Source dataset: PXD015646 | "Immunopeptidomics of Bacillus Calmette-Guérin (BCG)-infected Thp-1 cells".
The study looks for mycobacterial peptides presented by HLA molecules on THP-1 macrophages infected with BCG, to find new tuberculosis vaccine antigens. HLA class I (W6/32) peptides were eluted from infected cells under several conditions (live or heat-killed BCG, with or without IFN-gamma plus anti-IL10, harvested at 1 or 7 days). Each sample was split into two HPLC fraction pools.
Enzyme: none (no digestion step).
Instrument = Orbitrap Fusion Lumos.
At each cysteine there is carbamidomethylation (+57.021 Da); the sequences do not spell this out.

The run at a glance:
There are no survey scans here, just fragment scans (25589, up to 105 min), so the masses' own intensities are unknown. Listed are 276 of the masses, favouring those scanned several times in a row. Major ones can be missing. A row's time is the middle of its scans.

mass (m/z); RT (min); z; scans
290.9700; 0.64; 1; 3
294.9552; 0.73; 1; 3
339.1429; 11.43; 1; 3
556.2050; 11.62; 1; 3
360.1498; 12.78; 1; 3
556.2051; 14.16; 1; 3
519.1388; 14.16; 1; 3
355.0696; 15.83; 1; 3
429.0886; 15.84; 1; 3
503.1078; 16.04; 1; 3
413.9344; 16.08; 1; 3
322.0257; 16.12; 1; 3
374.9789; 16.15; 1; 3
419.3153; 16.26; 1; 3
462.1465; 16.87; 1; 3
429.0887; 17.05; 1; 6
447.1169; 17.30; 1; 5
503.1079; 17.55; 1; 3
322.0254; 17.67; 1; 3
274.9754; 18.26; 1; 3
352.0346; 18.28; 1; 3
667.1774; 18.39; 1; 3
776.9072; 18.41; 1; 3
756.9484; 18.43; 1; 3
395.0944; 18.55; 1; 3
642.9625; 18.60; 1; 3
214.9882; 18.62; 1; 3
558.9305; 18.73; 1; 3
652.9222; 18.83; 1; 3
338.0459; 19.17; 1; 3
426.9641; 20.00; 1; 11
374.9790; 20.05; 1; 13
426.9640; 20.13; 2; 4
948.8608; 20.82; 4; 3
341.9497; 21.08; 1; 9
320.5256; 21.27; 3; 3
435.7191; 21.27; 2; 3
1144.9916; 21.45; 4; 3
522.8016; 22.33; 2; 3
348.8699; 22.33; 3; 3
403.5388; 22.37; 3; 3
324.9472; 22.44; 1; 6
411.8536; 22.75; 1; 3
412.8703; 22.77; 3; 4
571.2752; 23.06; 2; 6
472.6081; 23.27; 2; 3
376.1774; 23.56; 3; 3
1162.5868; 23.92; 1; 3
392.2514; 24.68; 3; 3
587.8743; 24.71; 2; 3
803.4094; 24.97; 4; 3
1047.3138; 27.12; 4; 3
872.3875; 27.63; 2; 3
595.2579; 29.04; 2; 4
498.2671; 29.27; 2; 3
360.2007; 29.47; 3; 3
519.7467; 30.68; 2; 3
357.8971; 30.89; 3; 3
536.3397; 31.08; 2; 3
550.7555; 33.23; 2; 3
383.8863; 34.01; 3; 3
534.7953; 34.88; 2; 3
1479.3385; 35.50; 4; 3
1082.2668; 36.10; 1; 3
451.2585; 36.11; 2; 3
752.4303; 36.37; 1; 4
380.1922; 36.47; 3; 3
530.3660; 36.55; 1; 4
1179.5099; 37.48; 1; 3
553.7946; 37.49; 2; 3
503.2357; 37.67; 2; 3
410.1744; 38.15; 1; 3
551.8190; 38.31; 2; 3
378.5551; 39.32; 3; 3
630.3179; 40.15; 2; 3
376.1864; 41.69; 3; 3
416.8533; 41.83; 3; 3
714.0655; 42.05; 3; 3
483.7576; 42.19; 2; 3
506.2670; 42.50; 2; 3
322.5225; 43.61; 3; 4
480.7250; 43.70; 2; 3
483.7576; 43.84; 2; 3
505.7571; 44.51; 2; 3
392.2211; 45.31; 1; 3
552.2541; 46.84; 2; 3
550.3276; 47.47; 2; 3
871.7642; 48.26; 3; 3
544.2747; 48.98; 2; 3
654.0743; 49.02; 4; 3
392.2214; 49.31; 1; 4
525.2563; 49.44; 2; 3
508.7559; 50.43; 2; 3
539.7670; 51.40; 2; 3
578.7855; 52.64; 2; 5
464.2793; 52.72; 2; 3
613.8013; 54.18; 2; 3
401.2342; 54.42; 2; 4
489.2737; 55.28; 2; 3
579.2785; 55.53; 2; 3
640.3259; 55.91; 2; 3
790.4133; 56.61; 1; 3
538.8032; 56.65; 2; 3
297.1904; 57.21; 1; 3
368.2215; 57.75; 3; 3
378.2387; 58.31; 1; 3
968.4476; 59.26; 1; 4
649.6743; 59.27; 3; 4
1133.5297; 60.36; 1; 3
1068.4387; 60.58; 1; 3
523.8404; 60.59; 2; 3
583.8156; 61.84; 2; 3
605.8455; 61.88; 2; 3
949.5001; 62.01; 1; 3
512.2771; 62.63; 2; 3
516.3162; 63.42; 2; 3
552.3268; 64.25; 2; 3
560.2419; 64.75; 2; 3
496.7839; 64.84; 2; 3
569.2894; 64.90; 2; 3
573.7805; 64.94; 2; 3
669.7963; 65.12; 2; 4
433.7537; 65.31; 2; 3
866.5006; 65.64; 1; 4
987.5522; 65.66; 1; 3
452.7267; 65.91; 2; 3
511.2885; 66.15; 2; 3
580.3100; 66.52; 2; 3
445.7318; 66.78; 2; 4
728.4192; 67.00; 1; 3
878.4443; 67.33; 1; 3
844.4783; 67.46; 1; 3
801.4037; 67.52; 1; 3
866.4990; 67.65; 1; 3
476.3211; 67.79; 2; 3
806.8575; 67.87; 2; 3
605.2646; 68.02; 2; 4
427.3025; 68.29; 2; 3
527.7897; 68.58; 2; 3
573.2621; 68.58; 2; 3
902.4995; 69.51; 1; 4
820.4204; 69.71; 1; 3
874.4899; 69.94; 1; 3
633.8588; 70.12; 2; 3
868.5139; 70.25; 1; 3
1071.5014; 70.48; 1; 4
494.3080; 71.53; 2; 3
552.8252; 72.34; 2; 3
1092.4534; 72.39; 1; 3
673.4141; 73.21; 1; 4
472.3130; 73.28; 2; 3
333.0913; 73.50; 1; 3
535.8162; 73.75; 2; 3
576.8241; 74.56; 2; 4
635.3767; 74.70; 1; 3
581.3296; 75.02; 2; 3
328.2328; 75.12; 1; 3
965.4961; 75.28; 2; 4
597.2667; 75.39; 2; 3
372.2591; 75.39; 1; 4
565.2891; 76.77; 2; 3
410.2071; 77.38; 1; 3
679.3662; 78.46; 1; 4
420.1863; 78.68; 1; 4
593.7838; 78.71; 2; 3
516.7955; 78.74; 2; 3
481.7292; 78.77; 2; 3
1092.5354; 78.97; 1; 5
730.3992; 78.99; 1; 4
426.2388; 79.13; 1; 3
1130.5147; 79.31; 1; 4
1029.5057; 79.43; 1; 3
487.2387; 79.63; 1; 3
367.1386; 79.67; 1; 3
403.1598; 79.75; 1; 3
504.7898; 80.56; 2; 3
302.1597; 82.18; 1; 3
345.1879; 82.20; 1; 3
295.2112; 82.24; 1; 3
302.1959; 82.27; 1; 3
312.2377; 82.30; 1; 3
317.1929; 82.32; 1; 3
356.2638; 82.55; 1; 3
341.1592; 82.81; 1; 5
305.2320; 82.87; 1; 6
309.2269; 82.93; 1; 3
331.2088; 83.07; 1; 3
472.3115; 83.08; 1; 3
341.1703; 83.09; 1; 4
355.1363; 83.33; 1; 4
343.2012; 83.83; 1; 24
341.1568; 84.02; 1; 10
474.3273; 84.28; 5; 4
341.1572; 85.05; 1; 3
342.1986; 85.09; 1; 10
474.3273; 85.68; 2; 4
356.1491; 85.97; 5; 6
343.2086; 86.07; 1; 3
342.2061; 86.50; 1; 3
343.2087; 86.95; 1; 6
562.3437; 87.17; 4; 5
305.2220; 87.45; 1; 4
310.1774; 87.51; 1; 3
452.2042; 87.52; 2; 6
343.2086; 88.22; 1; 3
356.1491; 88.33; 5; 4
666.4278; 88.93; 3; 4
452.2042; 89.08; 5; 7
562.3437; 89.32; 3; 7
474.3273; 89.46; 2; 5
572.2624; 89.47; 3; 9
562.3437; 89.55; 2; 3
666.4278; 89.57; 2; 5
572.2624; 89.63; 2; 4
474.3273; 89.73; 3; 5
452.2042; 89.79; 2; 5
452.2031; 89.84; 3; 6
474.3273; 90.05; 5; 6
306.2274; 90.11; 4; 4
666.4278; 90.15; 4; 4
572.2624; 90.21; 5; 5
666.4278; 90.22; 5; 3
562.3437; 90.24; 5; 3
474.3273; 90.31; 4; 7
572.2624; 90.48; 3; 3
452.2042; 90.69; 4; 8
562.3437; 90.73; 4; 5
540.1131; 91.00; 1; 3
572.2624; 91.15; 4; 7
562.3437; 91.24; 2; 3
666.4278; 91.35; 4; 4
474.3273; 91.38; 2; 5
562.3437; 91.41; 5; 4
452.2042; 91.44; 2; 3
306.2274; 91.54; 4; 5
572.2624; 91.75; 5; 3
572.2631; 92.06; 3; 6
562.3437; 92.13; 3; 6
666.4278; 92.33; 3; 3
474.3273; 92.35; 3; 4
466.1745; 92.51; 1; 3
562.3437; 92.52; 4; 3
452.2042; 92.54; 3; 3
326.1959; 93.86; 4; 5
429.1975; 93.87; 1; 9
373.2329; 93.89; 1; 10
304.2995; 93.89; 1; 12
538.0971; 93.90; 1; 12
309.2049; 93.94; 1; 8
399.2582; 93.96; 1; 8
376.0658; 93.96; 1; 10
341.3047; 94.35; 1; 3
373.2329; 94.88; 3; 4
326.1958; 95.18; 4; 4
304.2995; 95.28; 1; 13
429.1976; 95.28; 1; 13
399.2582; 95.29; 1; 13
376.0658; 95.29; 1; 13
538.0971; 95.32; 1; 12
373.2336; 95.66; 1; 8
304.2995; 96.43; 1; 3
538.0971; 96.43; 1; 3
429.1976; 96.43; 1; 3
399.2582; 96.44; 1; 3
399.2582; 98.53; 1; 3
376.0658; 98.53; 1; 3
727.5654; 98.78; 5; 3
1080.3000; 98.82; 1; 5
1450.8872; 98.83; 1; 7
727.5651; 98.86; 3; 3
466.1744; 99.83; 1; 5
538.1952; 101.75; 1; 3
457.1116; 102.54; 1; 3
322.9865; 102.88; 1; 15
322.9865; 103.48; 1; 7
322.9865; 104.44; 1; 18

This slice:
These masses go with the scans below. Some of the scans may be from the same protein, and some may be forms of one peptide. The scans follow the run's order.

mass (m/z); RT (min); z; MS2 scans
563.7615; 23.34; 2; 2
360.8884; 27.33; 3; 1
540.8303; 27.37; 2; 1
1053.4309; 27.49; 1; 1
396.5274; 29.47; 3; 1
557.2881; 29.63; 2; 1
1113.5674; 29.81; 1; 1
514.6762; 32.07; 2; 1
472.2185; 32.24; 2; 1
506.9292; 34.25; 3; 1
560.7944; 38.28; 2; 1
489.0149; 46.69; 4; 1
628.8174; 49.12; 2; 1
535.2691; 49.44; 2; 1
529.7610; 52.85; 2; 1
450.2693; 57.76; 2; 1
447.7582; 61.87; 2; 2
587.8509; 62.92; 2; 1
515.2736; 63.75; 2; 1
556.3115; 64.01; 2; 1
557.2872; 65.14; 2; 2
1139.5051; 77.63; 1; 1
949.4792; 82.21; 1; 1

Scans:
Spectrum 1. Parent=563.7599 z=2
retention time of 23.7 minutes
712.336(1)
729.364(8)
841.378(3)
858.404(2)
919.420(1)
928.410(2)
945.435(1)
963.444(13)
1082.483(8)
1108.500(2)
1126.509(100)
Identified fragments: 729.364 (b(6)), 858.404 (b(7) +E), 945.435 (b(8) +S), 712.336 (b(6)-NH3), 841.378 (b(7)-NH3), 928.410 (b(8)-NH3), 1126.509 (precursor)
ID: TARREDESY
Confidence: 90%
Next best: none
Source protein: Exosome complex component 10 (EXOSC10, Q01780, Homo sapiens)

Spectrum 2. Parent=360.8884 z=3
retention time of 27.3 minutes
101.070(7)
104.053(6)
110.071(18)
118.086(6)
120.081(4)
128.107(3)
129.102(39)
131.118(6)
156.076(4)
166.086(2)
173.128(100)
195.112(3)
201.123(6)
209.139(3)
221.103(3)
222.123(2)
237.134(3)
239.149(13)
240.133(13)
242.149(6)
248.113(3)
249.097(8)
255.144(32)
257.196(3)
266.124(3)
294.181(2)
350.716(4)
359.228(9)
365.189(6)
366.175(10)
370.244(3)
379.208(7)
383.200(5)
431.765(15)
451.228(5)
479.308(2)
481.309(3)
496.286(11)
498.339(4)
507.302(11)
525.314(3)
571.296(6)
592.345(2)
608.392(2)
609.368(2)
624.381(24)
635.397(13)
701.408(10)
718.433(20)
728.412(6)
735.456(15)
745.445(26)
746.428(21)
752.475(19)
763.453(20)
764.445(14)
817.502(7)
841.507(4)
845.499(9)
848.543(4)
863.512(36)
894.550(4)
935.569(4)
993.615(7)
Identified fragments: 118.086 (y(1) +V), 255.144 (y(2) +H), 383.200 (y(3) +Q), 496.286 (y(4) +L), 624.381 (y(5) +K), 752.475 (y(6) +K), 294.181 (y(7)^3+ +Q), 993.615 (y(8) +L), 201.123 (b(2) +SL), 237.134 (y(2)-H2O), 365.189 (y(3)-H2O), 366.175 (y(3)-NH3), 240.133 (y(4)-NH3^2+), 863.512 (y(7)-NH3), 173.128 (a(2)), 242.149 (int. LQ), 257.196 (int. KK), 266.124 (int. QH), 370.244 (int. LQK), 379.208 (int. LQH), 498.339 (int. LQKK), 507.302 (int. KLQH), 101.070 (imm Q), 110.071 (imm H)
ID: SLQKKLQHV
Confidence: 99%
Next best: none
Source protein: Zinc-regulated GTPase metalloprotein activator 1E (ZNG1E, Q5RIA9, Homo sapiens) (or a close relative)

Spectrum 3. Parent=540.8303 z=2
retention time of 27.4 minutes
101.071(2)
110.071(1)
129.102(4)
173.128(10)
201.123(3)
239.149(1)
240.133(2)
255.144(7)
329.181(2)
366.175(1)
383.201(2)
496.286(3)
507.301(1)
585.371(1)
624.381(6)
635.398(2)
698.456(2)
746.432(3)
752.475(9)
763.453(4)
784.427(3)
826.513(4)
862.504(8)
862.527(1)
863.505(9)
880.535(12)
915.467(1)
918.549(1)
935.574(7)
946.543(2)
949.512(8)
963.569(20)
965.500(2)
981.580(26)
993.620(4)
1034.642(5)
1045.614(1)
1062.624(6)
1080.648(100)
Same neutral mass as scan 2, at another charge and at about the same time. Recurring here: scan 2's b(2), y(2), y(3), y(4), y(5), y(6) and y(8).
Identified fragments: 255.144 (y(2) +HV), 383.201 (y(3) +Q), 496.286 (y(4) +L), 624.381 (y(5) +K), 752.475 (y(6) +K), 880.535 (y(7) +Q), 993.620 (y(8) +L), 201.123 (b(2) +SL), 329.181 (b(3) +Q), 585.371 (b(5) +KK), 698.456 (b(6) +L), 826.513 (b(7) +Q), 963.569 (b(8) +H), 366.175 (y(3)-NH3), 240.133 (y(4)-NH3^2+), 863.505 (y(7)-NH3), 946.543 (b(8)-NH3), 173.128 (a(2)), 935.574 (a(8)), 1080.648 (precursor), 507.301 (int. KLQH), 101.071 (imm Q), 110.071 (imm H)
ID: SLQKKLQHV
Confidence: 99%
Next best: none
Source protein: Zinc-regulated GTPase metalloprotein activator 1E (ZNG1E, Q5RIA9, Homo sapiens) (or a close relative)

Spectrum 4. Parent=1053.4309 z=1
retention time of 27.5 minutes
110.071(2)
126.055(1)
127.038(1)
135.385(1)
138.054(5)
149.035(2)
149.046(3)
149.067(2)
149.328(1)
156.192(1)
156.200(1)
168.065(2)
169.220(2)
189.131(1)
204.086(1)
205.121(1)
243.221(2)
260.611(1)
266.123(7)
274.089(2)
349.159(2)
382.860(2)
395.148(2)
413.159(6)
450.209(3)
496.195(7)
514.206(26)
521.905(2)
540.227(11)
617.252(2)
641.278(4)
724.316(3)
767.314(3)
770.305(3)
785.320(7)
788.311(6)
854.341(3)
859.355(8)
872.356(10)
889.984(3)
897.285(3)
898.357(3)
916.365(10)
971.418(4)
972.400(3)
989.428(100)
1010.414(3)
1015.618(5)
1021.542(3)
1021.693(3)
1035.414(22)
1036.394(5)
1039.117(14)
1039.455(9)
Identified fragments: 540.227 (y(5)), 641.278 (y(6) +T), 788.311 (y(7) +M[Oxidation]), 916.365 (y(8) +Q), 266.123 (b(2) +HQ), 413.159 (b(3) +M[Oxidation]), 514.206 (b(4) +T), 785.320 (b(7) +PSS), 872.356 (b(8) +S), 724.316 (y(7)-CH4SO), 770.305 (y(7)-H2O), 898.357 (y(8)-H2O), 349.159 (b(3)-CH4SO), 450.209 (b(4)-CH4SO), 496.195 (b(4)-H2O), 767.314 (b(7)-H2O), 854.341 (b(8)-H2O), 989.428 (precursor-CH4SO), 1035.414 (precursor-H2O), 1036.394 (precursor-NH3), 110.071 (imm H)
ID: HQM[Oxidation]TPSSSY
Confidence: 99%
Next best: none
Source protein: Mediator of RNA polymerase II transcription subunit 12 (MED12, Q93074, Homo sapiens)

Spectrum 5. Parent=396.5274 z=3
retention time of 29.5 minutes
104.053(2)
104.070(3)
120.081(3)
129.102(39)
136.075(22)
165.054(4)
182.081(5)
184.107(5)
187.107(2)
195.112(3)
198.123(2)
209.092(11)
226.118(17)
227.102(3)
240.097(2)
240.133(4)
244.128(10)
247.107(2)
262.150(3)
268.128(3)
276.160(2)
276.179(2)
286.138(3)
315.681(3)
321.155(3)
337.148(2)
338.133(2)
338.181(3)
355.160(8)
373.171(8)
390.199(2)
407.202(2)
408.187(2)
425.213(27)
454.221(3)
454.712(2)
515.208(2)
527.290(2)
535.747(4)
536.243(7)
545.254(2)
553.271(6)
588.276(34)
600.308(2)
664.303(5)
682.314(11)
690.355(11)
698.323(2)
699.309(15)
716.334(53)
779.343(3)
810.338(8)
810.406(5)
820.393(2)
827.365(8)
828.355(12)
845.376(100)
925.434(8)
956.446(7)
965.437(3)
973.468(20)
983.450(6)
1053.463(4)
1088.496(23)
Identified fragments: 182.081 (y(1) +Y), 338.181 (y(2) +R), 425.213 (y(3) +S), 588.276 (y(4) +Y), 716.334 (y(5) +Q), 845.376 (y(6) +E), 973.468 (y(7) +K), 1088.496 (y(8) +D), 321.155 (y(2)-NH3), 407.202 (y(3)-H2O), 408.187 (y(3)-NH3), 698.323 (y(5)-H2O), 699.309 (y(5)-NH3), 827.365 (y(6)-H2O), 828.355 (y(6)-NH3), 956.446 (y(7)-NH3), 535.747 (y(8)-H2O^2+), 536.243 (y(8)-NH3^2+), 187.107 (a(2)), 244.128 (int. DK), 355.160 (int. DKE-H2O), 373.171 (int. DKE), 136.075 (imm Y)
ID: VDKEQYSRY
Confidence: 99%
Next best: none
Source protein: RNA-binding protein 47 (RBM47, A0AV96, Homo sapiens)

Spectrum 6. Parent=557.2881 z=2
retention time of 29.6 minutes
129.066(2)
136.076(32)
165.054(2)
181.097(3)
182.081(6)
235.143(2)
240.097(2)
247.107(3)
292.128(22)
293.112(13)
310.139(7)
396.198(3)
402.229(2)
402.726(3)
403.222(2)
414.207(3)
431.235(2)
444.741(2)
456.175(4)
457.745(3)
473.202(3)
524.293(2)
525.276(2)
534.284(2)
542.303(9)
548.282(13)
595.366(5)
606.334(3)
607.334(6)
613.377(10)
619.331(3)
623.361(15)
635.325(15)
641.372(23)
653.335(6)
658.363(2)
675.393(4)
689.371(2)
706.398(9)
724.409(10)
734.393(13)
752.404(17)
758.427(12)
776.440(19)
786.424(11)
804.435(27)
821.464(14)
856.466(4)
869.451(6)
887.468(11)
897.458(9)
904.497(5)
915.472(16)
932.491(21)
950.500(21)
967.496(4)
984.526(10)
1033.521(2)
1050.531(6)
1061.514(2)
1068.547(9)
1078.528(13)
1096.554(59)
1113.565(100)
Identified fragments: 182.081 (y(1) +Y), 310.139 (y(2) +Q), 473.202 (y(3) +Y), 856.466 (y(6) +RKV), 984.526 (y(7) +Q), 414.207 (b(3) +EQR), 542.303 (b(4) +K), 641.372 (b(5) +V), 804.435 (b(6) +Y), 932.491 (b(7) +Q), 292.128 (y(2)-H2O), 293.112 (y(2)-NH3), 456.175 (y(3)-NH3), 967.496 (y(7)-NH3), 240.097 (b(2)-H2O), 396.198 (b(3)-H2O), 524.293 (b(4)-H2O), 525.276 (b(4)-NH3), 623.361 (b(5)-H2O), 786.424 (b(6)-H2O), 915.472 (b(7)-NH3), 457.745 (b(7)-H2O^2+), 613.377 (a(5)), 776.440 (a(6)), 904.497 (a(7)), 548.282 (precursor-H2O^2+), 1113.565 (precursor), 136.076 (imm Y)
ID: EQRKVYQY
Confidence: 99%
Next best: none
Source protein: Zinc finger E-box-binding homeobox 2 (ZEB2, O60315, Homo sapiens)

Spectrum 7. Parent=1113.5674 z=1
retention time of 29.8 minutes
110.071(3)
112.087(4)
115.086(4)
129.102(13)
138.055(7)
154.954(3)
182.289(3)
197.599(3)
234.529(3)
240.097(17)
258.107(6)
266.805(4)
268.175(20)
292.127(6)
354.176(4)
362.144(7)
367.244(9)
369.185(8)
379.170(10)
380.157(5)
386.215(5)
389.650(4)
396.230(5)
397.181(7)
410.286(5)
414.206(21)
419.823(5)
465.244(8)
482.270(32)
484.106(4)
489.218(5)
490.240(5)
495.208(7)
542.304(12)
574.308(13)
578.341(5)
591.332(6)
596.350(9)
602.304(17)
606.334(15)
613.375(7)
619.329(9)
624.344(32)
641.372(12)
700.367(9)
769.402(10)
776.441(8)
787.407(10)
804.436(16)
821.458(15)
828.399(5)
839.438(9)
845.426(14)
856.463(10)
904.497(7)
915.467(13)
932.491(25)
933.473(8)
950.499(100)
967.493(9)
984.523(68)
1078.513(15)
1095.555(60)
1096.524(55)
The same neutral mass as scan 6, at another charge and at about the same time. Recurring here: scan 6's b(3), b(4), b(5), b(6), b(7), y(6) and y(7).
Identified fragments: 700.367 (y(5)), 856.463 (y(6) +R), 984.523 (y(7) +Q), 258.107 (b(2) +EQ), 414.206 (b(3) +R), 542.304 (b(4) +K), 641.372 (b(5) +V), 804.436 (b(6) +Y), 932.491 (b(7) +Q), 292.127 (y(2)-H2O), 839.438 (y(6)-NH3), 967.493 (y(7)-NH3), 624.344 (b(5)-NH3), 787.407 (b(6)-NH3), 915.467 (b(7)-NH3), 386.215 (a(3)), 613.375 (a(5)), 776.441 (a(6)), 904.497 (a(7)), 1095.555 (precursor-H2O), 1096.524 (precursor-NH3), 112.087 (imm R-NH3)
ID: EQRKVYQY
Confidence: 99%
Next best: none
Source protein: Zinc finger E-box-binding homeobox 2 (ZEB2, O60315, Homo sapiens)

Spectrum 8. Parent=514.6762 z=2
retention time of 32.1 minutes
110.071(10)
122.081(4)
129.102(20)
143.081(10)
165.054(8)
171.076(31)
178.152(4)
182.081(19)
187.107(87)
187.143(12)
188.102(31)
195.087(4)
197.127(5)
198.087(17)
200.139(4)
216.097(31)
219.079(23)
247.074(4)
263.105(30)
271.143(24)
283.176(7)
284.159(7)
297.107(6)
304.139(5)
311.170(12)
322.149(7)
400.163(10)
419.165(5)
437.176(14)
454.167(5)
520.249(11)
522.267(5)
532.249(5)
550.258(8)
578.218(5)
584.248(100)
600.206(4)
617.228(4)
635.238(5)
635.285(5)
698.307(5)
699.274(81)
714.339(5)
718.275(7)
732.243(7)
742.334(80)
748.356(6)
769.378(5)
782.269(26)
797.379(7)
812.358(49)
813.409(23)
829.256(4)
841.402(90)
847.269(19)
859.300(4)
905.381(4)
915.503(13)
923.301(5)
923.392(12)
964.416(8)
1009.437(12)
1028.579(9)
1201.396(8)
Identified fragments: 182.081 (y(1) +Y), 297.107 (y(2) +D), 578.218 (y(5) +HGS), 635.238 (y(6) +G), 782.269 (y(7) +M[Oxidation]), 247.074 (b(2) +DM), 732.243 (b(7)), 847.269 (b(8) +D), 617.228 (y(6)-H2O), 718.275 (y(7)-CH4SO), 829.256 (b(8)-H2O), 219.079 (a(2)), 110.071 (imm H)
ID: DMM[Oxidation]GHGSDY
Confidence: 90%
Next best: none
Source protein: X-ray repair cross-complementing protein 6 (XRCC6, P12956, Homo sapiens)

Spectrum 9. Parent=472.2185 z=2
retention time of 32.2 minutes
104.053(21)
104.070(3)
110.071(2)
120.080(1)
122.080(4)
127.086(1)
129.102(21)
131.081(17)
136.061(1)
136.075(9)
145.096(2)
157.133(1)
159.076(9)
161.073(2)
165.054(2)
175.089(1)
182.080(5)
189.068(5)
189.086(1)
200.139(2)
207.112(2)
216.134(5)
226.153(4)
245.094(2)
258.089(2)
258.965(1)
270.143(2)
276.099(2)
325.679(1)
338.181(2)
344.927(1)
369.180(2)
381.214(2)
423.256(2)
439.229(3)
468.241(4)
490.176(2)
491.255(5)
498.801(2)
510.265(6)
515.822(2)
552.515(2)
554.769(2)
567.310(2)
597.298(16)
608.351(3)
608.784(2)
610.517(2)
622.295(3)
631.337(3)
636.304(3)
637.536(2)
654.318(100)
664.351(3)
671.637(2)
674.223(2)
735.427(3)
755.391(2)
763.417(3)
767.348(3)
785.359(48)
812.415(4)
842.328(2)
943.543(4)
Identified fragments: 182.080 (y(1) +Y), 338.181 (y(2) +R), 439.229 (y(3) +T), 510.265 (y(4) +A), 597.298 (y(5) +S), 654.318 (y(6) +G), 785.359 (y(7) +M), 159.076 (b(2) +SA), 636.304 (y(6)-H2O), 767.348 (y(7)-H2O), 131.081 (a(2)), 161.073 (int. MG-CO), 189.068 (int. MG), 258.089 (int. MGS-H2O), 276.099 (int. MGS), 104.053 (imm M), 136.075 (imm Y)
ID: SAMGSATRY
Confidence: 99%
Next best: none
Source protein: Runt-related transcription factor 1 (RUNX1, Q01196, Homo sapiens)

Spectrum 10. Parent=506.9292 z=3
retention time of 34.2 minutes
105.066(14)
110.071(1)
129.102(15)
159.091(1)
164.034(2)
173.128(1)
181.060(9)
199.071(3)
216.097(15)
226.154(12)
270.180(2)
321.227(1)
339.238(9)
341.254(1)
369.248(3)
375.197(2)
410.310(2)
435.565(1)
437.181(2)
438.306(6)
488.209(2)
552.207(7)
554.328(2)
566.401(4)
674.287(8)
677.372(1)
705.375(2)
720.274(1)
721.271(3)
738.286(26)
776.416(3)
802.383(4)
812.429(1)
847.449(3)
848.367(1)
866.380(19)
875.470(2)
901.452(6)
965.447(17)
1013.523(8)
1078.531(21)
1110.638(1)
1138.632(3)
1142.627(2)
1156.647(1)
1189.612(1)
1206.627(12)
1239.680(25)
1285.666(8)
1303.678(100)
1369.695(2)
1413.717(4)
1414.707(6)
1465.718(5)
Identified fragments: 437.181 (y(3) +RDM[Oxidation]), 552.207 (y(4) +D), 738.286 (y(5) +W), 866.380 (y(6) +K), 965.447 (y(7) +V), 1078.531 (y(8) +I), 1206.627 (y(9) +K), 1303.678 (y(10) +P), 216.097 (b(2) +SQ), 554.328 (b(5) +PKI), 677.372 (b(11)^2+), 488.209 (y(4)-CH4SO), 674.287 (y(5)-CH4SO), 720.274 (y(5)-H2O), 802.383 (y(6)-CH4SO), 848.367 (y(6)-H2O), 901.452 (y(7)-CH4SO), 1142.627 (y(9)-CH4SO), 1239.680 (y(10)-CH4SO), 1285.666 (y(10)-H2O), 1413.717 (y(11)-H2O), 1414.707 (y(11)-NH3), 199.071 (b(2)-NH3), 226.154 (int. PK), 339.238 (int. PKI), 341.254 (int. KIV), 438.306 (int. PKIV), 566.401 (int. PKIVK), 159.091 (imm W)
ID: SQPKIVKWDRDM[Oxidation]
Confidence: 99%
Next best: none
Source protein: Beta-2-microglobulin (B2M, P61769, Homo sapiens)

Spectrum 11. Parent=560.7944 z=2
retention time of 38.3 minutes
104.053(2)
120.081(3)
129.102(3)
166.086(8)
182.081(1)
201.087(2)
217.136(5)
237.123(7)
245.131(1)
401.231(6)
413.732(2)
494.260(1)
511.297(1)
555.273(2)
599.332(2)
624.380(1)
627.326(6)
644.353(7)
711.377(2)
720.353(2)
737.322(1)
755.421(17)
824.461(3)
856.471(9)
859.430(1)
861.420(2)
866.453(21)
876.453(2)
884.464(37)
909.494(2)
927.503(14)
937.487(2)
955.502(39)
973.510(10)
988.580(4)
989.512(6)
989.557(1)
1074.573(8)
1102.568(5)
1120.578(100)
Identified fragments: 166.086 (y(1) +F), 237.123 (y(2) +A), 494.260 (y(4) +KE), 720.353 (y(6) +PE), 876.453 (y(7) +R), 245.131 (b(2) +ML), 401.231 (b(3) +R), 627.326 (b(5) +PE), 755.421 (b(6) +K), 884.464 (b(7) +E), 955.502 (b(8) +A), 859.430 (y(7)-NH3), 866.453 (b(7)-H2O), 937.487 (b(8)-H2O), 217.136 (a(2)), 599.332 (a(5)), 856.471 (a(7)), 927.503 (a(8)), 1120.578 (precursor), 201.087 (int. EA), 511.297 (int. RPEK), 555.273 (int. PEKEA), 104.053 (imm M), 120.081 (imm F)
ID: MLRPEKEAF
Confidence: 99%
Next best: none
Source protein: General transcription factor 3C polypeptide 5 (GTF3C5, Q9Y5Q8, Homo sapiens)

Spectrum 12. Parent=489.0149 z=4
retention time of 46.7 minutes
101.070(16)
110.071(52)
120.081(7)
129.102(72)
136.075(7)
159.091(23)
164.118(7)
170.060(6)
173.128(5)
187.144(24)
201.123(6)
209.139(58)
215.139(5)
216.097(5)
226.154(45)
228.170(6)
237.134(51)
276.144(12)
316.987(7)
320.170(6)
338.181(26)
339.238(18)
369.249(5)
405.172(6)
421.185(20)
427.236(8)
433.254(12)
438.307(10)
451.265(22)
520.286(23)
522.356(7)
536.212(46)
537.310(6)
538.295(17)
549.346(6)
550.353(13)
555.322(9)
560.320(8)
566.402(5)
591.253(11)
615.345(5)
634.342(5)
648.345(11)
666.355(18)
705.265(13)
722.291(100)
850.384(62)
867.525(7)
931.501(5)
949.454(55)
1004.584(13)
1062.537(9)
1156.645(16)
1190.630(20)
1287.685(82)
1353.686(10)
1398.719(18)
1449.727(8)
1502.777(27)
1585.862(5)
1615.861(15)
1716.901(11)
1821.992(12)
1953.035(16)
Identified fragments: 421.185 (y(3) +RDM), 536.212 (y(4) +D), 722.291 (y(5) +W), 850.384 (y(6) +K), 949.454 (y(7) +V), 1062.537 (y(8) +I), 1190.630 (y(9) +K), 1287.685 (y(10) +P), 1502.777 (y(12) +SQ), 1615.861 (y(13) +L), 1716.901 (y(14) +T), 237.134 (b(2) +HV), 338.181 (b(3) +T), 451.265 (b(4) +L), 538.295 (b(5) +S), 666.355 (b(6) +Q), 1004.584 (b(9) +PKI), 705.265 (y(5)-NH3), 1398.719 (y(11)-NH3), 320.170 (b(3)-H2O), 433.254 (b(4)-H2O), 520.286 (b(5)-H2O), 648.345 (b(6)-H2O), 209.139 (a(2)), 1953.035 (precursor), 173.128 (int. VT-CO), 187.144 (int. TL-CO), 201.123 (int. VT), 215.139 (int. TL), 216.097 (int. SQ), 226.154 (int. PK), 228.170 (int. VK), 339.238 (int. PKI), 438.307 (int. PKIV), 566.402 (int. PKIVK), 101.070 (imm Q), 110.071 (imm H), 159.091 (imm W)
ID: HVTLSQPKIVKWDRDM
Confidence: 99%
Next best: none
Source protein: Beta-2-microglobulin (B2M, P61769, Homo sapiens)

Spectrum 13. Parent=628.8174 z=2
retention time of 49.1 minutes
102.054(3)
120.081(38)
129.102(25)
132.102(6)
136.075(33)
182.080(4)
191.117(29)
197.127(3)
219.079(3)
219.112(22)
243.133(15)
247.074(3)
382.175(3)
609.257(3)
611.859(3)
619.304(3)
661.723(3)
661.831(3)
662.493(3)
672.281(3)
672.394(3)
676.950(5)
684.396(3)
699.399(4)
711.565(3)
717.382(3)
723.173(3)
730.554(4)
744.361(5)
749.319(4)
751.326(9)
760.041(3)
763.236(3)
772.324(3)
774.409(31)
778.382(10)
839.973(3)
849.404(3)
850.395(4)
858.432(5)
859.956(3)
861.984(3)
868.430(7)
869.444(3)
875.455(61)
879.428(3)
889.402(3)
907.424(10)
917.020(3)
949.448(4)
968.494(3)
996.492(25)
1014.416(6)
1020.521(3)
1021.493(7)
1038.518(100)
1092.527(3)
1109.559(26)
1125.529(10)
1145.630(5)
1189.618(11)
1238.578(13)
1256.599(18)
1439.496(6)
Identified fragments: 132.102 (y(1) +L), 717.382 (y(6)), 774.409 (y(7) +G), 875.455 (y(8) +T), 1038.518 (y(9) +Y), 1109.559 (y(10) +A), 219.112 (b(2) +FA), 382.175 (b(3) +Y), 868.430 (b(8)), 996.492 (b(9) +Q), 1125.529 (b(10) +E), 243.133 (y(2)-H2O), 858.432 (y(8)-NH3), 1021.493 (y(9)-NH3), 1092.527 (y(10)-NH3), 191.117 (a(2)), 968.494 (a(9)), 102.054 (imm E), 120.081 (imm F), 136.075 (imm Y)
ID: FAYTGRTAQEL
Confidence: 99%
Next best: none
Source protein: Rho GTPase-activating protein 4 (ARHGAP4, P98171, Homo sapiens)

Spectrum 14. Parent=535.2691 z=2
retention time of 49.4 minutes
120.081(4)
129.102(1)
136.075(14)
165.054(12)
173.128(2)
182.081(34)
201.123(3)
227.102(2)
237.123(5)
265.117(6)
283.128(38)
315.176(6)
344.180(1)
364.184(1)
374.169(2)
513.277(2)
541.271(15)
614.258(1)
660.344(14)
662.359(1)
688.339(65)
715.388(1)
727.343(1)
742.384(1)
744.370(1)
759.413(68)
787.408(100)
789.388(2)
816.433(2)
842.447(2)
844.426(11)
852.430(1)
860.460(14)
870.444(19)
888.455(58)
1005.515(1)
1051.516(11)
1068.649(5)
Identified fragments: 182.081 (y(1) +Y), 283.128 (y(2) +T), 315.176 (b(3) +TGR), 541.271 (b(5) +PE), 688.339 (b(6) +F), 787.408 (b(7) +V), 888.455 (b(8) +T), 265.117 (y(2)-H2O), 364.184 (y(3)-H2O), 870.444 (b(8)-H2O), 513.277 (a(5)), 660.344 (a(6)), 759.413 (a(7)), 860.460 (a(8)), 173.128 (int. VT-CO), 201.123 (int. VT), 227.102 (int. PE), 374.169 (int. PEF), 120.081 (imm F), 136.075 (imm Y)
ID: TGRPEFVTY
Confidence: 99%
Next best: none
Source protein: BCL-6 corepressor (BCOR, Q6W2J9, Homo sapiens)

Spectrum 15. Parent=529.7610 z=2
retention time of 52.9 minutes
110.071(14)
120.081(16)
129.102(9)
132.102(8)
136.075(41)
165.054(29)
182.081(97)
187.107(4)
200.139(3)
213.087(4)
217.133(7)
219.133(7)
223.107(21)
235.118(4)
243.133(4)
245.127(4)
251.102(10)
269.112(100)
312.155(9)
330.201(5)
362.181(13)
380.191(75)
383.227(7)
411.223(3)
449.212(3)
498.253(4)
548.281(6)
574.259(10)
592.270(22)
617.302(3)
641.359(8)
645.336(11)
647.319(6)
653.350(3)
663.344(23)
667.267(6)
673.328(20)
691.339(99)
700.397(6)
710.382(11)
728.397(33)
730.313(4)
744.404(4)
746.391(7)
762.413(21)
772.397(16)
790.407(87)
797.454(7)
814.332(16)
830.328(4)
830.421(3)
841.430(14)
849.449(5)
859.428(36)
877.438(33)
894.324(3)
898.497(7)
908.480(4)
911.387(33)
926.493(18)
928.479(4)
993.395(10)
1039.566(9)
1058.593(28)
Identified fragments: 182.081 (y(1) +Y), 269.112 (y(2) +S), 243.133 (b(2) +EL), 380.191 (b(3) +H), 592.270 (b(5) +PD), 691.339 (b(6) +V), 790.407 (b(7) +V), 877.438 (b(8) +S), 251.102 (y(2)-H2O), 362.181 (b(3)-H2O), 574.259 (b(5)-H2O), 673.328 (b(6)-H2O), 772.397 (b(7)-H2O), 859.428 (b(8)-H2O), 663.344 (a(6)), 762.413 (a(7)), 849.449 (a(8)), 187.107 (int. VS), 213.087 (int. PD), 235.118 (int. HP), 312.155 (int. PDV), 411.223 (int. PDVV), 449.212 (int. HPDV), 498.253 (int. PDVVS), 110.071 (imm H), 136.075 (imm Y)
ID: ELHPDVVSY
Confidence: 99%
Next best: none
Source protein: Transcription initiation factor TFIID subunit 4 (TAF4, O00268, Homo sapiens)

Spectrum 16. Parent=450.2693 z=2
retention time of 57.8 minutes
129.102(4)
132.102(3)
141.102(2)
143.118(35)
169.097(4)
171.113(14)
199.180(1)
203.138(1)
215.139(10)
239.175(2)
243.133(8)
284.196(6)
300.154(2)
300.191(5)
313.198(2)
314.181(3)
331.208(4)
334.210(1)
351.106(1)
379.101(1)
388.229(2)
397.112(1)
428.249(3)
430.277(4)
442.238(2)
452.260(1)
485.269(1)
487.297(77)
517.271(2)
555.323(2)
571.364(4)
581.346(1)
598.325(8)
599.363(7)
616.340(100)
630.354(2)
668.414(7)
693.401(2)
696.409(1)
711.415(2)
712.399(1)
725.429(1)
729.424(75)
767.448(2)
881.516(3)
Identified fragments: 331.208 (y(3) +RGV), 430.277 (y(4) +V), 487.297 (y(5) +G), 616.340 (y(6) +E), 729.424 (y(7) +L), 171.113 (b(2) +GL), 284.196 (b(3) +L), 725.429 (b(7)), 313.198 (y(3)-H2O), 314.181 (y(3)-NH3), 598.325 (y(6)-H2O), 711.415 (y(7)-H2O), 712.399 (y(7)-NH3), 143.118 (a(2)), 215.139 (int. LE-CO), 243.133 (int. LE), 300.154 (int. LEG), 442.238 (int. EGVR)
ID: GLLEGVRGV
Confidence: 98%
Next best: none
Source protein: E3 ubiquitin-protein ligase TRIM58 (TRIM58, Q8NG06, Homo sapiens)

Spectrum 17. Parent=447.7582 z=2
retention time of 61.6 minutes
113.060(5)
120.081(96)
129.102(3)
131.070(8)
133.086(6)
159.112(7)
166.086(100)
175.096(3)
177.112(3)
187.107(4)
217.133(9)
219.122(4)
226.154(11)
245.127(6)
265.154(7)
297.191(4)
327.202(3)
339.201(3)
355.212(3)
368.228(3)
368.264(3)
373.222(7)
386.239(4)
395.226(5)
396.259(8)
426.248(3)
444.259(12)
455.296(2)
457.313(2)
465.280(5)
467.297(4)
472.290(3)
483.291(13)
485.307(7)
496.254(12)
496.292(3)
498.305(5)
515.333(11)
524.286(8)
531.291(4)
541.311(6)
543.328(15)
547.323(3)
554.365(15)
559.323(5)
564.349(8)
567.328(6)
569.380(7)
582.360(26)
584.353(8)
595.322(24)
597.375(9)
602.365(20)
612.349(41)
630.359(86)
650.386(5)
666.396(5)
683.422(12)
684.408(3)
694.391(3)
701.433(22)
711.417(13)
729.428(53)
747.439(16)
Identified fragments: 166.086 (y(1) +F), 265.154 (y(2) +V), 650.386 (y(6)), 747.439 (y(7) +P), 245.127 (b(2) +FP), 373.222 (b(3) +K), 444.259 (b(4) +A), 543.328 (b(5) +V), 630.359 (b(6) +S), 729.428 (b(7) +V), 355.212 (b(3)-H2O), 426.248 (b(4)-H2O), 612.349 (b(6)-H2O), 711.417 (b(7)-H2O), 217.133 (a(2)), 515.333 (a(5)), 602.365 (a(6)), 701.433 (a(7)), 159.112 (int. VS-CO), 187.107 (int. VS), 226.154 (int. PK), 297.191 (int. PKA), 386.239 (int. KAVS), 396.259 (int. PKAV), 483.291 (int. PKAVS), 582.360 (int. PKAVSV), 120.081 (imm F)
ID: FPKAVSVF
Confidence: 99%
Next best: none
Source protein: Monocarboxylate transporter 4 (SLC16A3, O15427, Homo sapiens) (or a close relative)

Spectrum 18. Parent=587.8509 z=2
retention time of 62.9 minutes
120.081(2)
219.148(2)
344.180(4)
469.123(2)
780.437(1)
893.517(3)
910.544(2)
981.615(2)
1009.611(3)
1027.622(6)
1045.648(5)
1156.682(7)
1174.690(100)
Identified fragments: 1045.648 (y(8)), 910.544 (b(7)), 1009.611 (b(8) +V), 1027.622 (y(8)-H2O), 780.437 (b(6)-NH3), 893.517 (b(7)-NH3), 981.615 (a(8)), 1174.690 (precursor), 120.081 (imm F)
ID: ELRRELLVF
Confidence: 90%
Next best: none
Source protein: Zinc finger BED domain-containing protein 5 (ZBED5, Q49AG3, Homo sapiens)

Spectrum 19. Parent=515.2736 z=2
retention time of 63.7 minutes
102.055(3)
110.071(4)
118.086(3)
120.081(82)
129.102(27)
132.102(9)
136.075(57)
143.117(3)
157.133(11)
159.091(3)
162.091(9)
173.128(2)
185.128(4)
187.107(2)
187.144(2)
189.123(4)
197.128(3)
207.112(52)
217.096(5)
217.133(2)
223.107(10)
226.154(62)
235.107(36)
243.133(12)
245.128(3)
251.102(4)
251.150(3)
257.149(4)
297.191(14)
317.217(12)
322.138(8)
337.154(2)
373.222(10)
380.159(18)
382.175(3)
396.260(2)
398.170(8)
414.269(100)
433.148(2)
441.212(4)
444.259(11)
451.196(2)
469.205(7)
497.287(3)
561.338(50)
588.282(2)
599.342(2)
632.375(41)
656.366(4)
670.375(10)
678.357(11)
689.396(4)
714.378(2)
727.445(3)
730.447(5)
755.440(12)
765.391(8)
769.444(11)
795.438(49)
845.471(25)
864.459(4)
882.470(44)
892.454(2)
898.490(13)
Identified fragments: 118.086 (y(1) +V), 189.123 (y(2) +A), 317.217 (y(3) +K), 414.269 (y(4) +P), 561.338 (y(5) +F), 632.375 (y(6) +A), 795.438 (y(7) +Y), 882.470 (y(8) +S), 235.107 (b(2) +FS), 398.170 (b(3) +Y), 469.205 (b(4) +A), 396.260 (y(4)-H2O), 864.459 (y(8)-H2O), 217.096 (b(2)-H2O), 380.159 (b(3)-H2O), 451.196 (b(4)-H2O), 207.112 (a(2)), 441.212 (a(4)), 217.133 (int. FP-CO), 223.107 (int. SY-CO), 226.154 (int. PK), 245.128 (int. FP), 251.102 (int. SY), 297.191 (int. PKA), 322.138 (int. SYA), 373.222 (int. FPK), 382.175 (int. YAF), 444.259 (int. AFPK), 120.081 (imm F), 136.075 (imm Y)
ID: FSYAFPKAV
Confidence: 99%
Next best: none
Source protein: Monocarboxylate transporter 4 (SLC16A3, O15427, Homo sapiens) (or a close relative)

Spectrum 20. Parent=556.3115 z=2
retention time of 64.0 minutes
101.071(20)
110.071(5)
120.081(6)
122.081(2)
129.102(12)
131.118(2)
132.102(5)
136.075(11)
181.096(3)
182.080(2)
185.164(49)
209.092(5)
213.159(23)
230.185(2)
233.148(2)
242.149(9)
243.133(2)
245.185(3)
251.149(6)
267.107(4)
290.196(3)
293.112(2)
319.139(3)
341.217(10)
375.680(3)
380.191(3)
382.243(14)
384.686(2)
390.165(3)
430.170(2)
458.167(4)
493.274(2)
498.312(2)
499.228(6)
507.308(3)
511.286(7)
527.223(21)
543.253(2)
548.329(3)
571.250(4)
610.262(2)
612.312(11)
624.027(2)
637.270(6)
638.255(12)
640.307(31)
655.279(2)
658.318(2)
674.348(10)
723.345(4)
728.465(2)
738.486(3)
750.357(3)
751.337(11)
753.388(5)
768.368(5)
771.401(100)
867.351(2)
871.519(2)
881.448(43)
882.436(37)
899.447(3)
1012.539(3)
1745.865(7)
Identified fragments: 132.102 (y(1) +I), 245.185 (y(2) +L), 382.243 (y(3) +H), 511.286 (y(4) +E), 674.348 (y(5) +Y), 771.401 (y(6) +P), 1012.539 (y(8) +LQ), 213.159 (b(2) +VL), 341.217 (b(3) +Q), 493.274 (y(4)-H2O), 753.388 (y(6)-H2O), 881.448 (y(7)-H2O), 882.436 (y(7)-NH3), 185.164 (a(2)), 242.149 (int. LQ), 251.149 (int. HL), 267.107 (int. EH), 293.112 (int. YE), 380.191 (int. EHL), 390.165 (int. PYE), 430.170 (int. YEH), 527.223 (int. PYEH), 543.253 (int. YEHL), 640.307 (int. PYEHL), 101.071 (imm Q), 110.071 (imm H), 136.075 (imm Y)
ID: VLQPYEHLI
Confidence: 99%
Next best: none
Source protein: Ankyrin repeat and BTB/POZ domain-containing protein 2 (ABTB2, Q8N961, Homo sapiens)

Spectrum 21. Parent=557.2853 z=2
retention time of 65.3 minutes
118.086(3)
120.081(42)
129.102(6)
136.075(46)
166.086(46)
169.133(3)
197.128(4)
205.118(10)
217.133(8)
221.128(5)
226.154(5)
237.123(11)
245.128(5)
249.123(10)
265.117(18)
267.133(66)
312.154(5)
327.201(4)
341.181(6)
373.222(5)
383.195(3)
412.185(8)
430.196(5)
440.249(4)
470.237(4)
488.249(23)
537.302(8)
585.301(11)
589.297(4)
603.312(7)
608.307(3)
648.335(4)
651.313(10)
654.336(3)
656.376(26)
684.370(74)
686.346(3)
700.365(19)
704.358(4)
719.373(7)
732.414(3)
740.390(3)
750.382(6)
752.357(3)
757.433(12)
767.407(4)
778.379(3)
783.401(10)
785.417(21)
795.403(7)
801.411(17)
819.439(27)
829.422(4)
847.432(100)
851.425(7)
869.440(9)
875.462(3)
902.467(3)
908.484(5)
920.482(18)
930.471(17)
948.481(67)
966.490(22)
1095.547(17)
Identified fragments: 166.086 (y(1) +F), 267.133 (y(2) +T), 430.196 (y(3) +Y), 869.440 (y(7)), 966.490 (y(8) +P), 245.128 (b(2) +FP), 373.222 (b(3) +K), 488.249 (b(4) +D), 585.301 (b(5) +P), 684.370 (b(6) +V), 847.432 (b(7) +Y), 948.481 (b(8) +T), 249.123 (y(2)-H2O), 412.185 (y(3)-H2O), 608.307 (y(5)-H2O), 851.425 (y(7)-H2O), 470.237 (b(4)-H2O), 829.422 (b(7)-H2O), 930.471 (b(8)-H2O), 217.133 (a(2)), 656.376 (a(6)), 819.439 (a(7)), 920.482 (a(8)), 169.133 (int. PV-CO), 197.128 (int. PV), 226.154 (int. PK), 237.123 (int. YT-CO), 265.117 (int. YT), 312.154 (int. DPV), 341.181 (int. PKD), 440.249 (int. KDPV), 537.302 (int. PKDPV), 700.365 (int. PKDPVY), 120.081 (imm F), 136.075 (imm Y)
ID: FPKDPVYTF
Confidence: 99%
Next best: none
Source protein: Nuclear protein localization protein 4 homolog (NPLOC4, Q8TAT6, Homo sapiens)

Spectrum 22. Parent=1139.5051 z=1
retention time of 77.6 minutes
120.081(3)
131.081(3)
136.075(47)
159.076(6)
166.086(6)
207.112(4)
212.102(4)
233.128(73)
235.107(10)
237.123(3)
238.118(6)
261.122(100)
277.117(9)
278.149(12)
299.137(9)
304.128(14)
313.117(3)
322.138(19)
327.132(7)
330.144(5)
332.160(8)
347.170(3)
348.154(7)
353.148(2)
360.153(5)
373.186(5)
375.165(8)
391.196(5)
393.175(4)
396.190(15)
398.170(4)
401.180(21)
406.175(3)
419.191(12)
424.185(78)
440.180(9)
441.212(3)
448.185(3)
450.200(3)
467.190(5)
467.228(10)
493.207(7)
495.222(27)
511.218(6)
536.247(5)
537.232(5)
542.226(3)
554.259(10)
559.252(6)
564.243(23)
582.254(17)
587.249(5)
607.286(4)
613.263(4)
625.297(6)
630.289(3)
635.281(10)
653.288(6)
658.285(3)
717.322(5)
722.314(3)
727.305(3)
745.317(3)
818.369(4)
Identified fragments: 166.086 (y(1) +F), 237.123 (y(2) +A), 818.369 (y(7)), 159.076 (b(2) +SA), 322.138 (b(3) +Y), 419.191 (b(4) +P), 582.254 (b(5) +Y), 745.317 (b(6) +Y), 564.243 (b(5)-H2O), 727.305 (b(6)-H2O), 131.081 (a(2)), 391.196 (a(4)), 554.259 (a(5)), 717.322 (a(6)), 332.160 (int. AYP), 393.175 (int. YASA), 398.170 (int. YYA), 424.185 (int. YPY), 495.222 (int. AYPY), 587.249 (int. YPYY), 653.288 (int. PYYASA), 120.081 (imm F), 136.075 (imm Y)
ID: SAYPYYASAF
Confidence: 99%
Next best: none
Source protein: Dolichyl-diphosphooligosaccharide--protein glycosyltransferase 48 kDa subunit (DDOST, P39656, Homo sapiens)

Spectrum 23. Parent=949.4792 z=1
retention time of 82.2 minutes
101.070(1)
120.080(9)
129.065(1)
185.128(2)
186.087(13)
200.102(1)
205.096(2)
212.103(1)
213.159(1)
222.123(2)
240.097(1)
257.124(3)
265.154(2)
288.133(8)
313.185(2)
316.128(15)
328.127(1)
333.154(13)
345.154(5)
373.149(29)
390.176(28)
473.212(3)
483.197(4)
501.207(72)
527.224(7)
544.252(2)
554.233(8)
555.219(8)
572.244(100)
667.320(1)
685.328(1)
Identified fragments: 265.154 (y(2) +VF), 316.128 (b(3) +[Gln->pyro-Glu]-QGF), 373.149 (b(4) +G), 501.207 (b(5) +Q), 572.244 (b(6) +A), 685.328 (b(7) +L), 483.197 (b(5)-H2O), 554.233 (b(6)-H2O), 555.219 (b(6)-NH3), 667.320 (b(7)-H2O), 288.133 (a(3)), 345.154 (a(4)), 473.212 (a(5)), 544.252 (a(6)), 185.128 (int. AL), 186.087 (int. GQ), 200.102 (int. QA), 205.096 (int. GF), 213.159 (int. LV), 257.124 (int. GQA), 313.185 (int. QAL), 333.154 (int. FGQ), 390.176 (int. GFGQ), 101.070 (imm Q), 120.080 (imm F)
ID: [Gln->pyro-Glu]-QGFGQALVF
Confidence: 99%
Next best: none
Source protein: Ubiquitin-associated protein 2 (UBAP2, Q5T6F2, Homo sapiens)

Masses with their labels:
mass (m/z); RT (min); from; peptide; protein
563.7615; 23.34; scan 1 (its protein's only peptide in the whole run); TARREDESY; EXOSC10 (rests on one peptide)
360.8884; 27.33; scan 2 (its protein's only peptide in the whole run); SLQKKLQHV; ZNG1E (or a close relative) (rests on one peptide)
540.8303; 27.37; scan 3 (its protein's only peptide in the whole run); SLQKKLQHV; ZNG1E (or a close relative) (rests on one peptide)
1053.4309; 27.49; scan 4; HQM[Oxidation]TPSSSY; MED12
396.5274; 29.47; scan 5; VDKEQYSRY; RBM47
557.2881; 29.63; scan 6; EQRKVYQY; ZEB2
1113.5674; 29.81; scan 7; EQRKVYQY; ZEB2
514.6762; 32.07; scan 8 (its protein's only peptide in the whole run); DMM[Oxidation]GHGSDY; XRCC6 (rests on one peptide)
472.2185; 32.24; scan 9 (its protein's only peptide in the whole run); SAMGSATRY; RUNX1 (rests on one peptide)
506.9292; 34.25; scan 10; SQPKIVKWDRDM[Oxidation]; B2M
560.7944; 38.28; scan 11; MLRPEKEAF; GTF3C5
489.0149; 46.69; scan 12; HVTLSQPKIVKWDRDM; B2M
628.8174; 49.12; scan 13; FAYTGRTAQEL; ARHGAP4
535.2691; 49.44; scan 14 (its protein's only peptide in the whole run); TGRPEFVTY; BCOR (rests on one peptide)
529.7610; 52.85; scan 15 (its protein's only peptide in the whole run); ELHPDVVSY; TAF4 (rests on one peptide)
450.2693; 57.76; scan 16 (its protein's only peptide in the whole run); GLLEGVRGV; TRIM58 (rests on one peptide)
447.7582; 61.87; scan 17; FPKAVSVF; SLC16A3 (or a close relative)
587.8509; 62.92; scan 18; ELRRELLVF; ZBED5
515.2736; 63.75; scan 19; FSYAFPKAV; SLC16A3 (or a close relative)
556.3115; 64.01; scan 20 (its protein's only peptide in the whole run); VLQPYEHLI; ABTB2 (rests on one peptide)
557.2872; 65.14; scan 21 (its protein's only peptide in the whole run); FPKDPVYTF; NPLOC4 (rests on one peptide)
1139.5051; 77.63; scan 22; SAYPYYASAF; DDOST
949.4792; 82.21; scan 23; [Gln->pyro-Glu]-QGFGQALVF; UBAP2

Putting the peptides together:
- Scans 10 and 12: 2 peptides of Beta-2-microglobulin (B2M, P61769, Homo sapiens). These scans cover residues 104-119 of its 119 residues.
- Scans 17 and 19: 2 peptides of Monocarboxylate transporter 4 (SLC16A3, O15427, Homo sapiens). These scans cover residues 34-45 of its 465 residues. Each could also come from a close relative.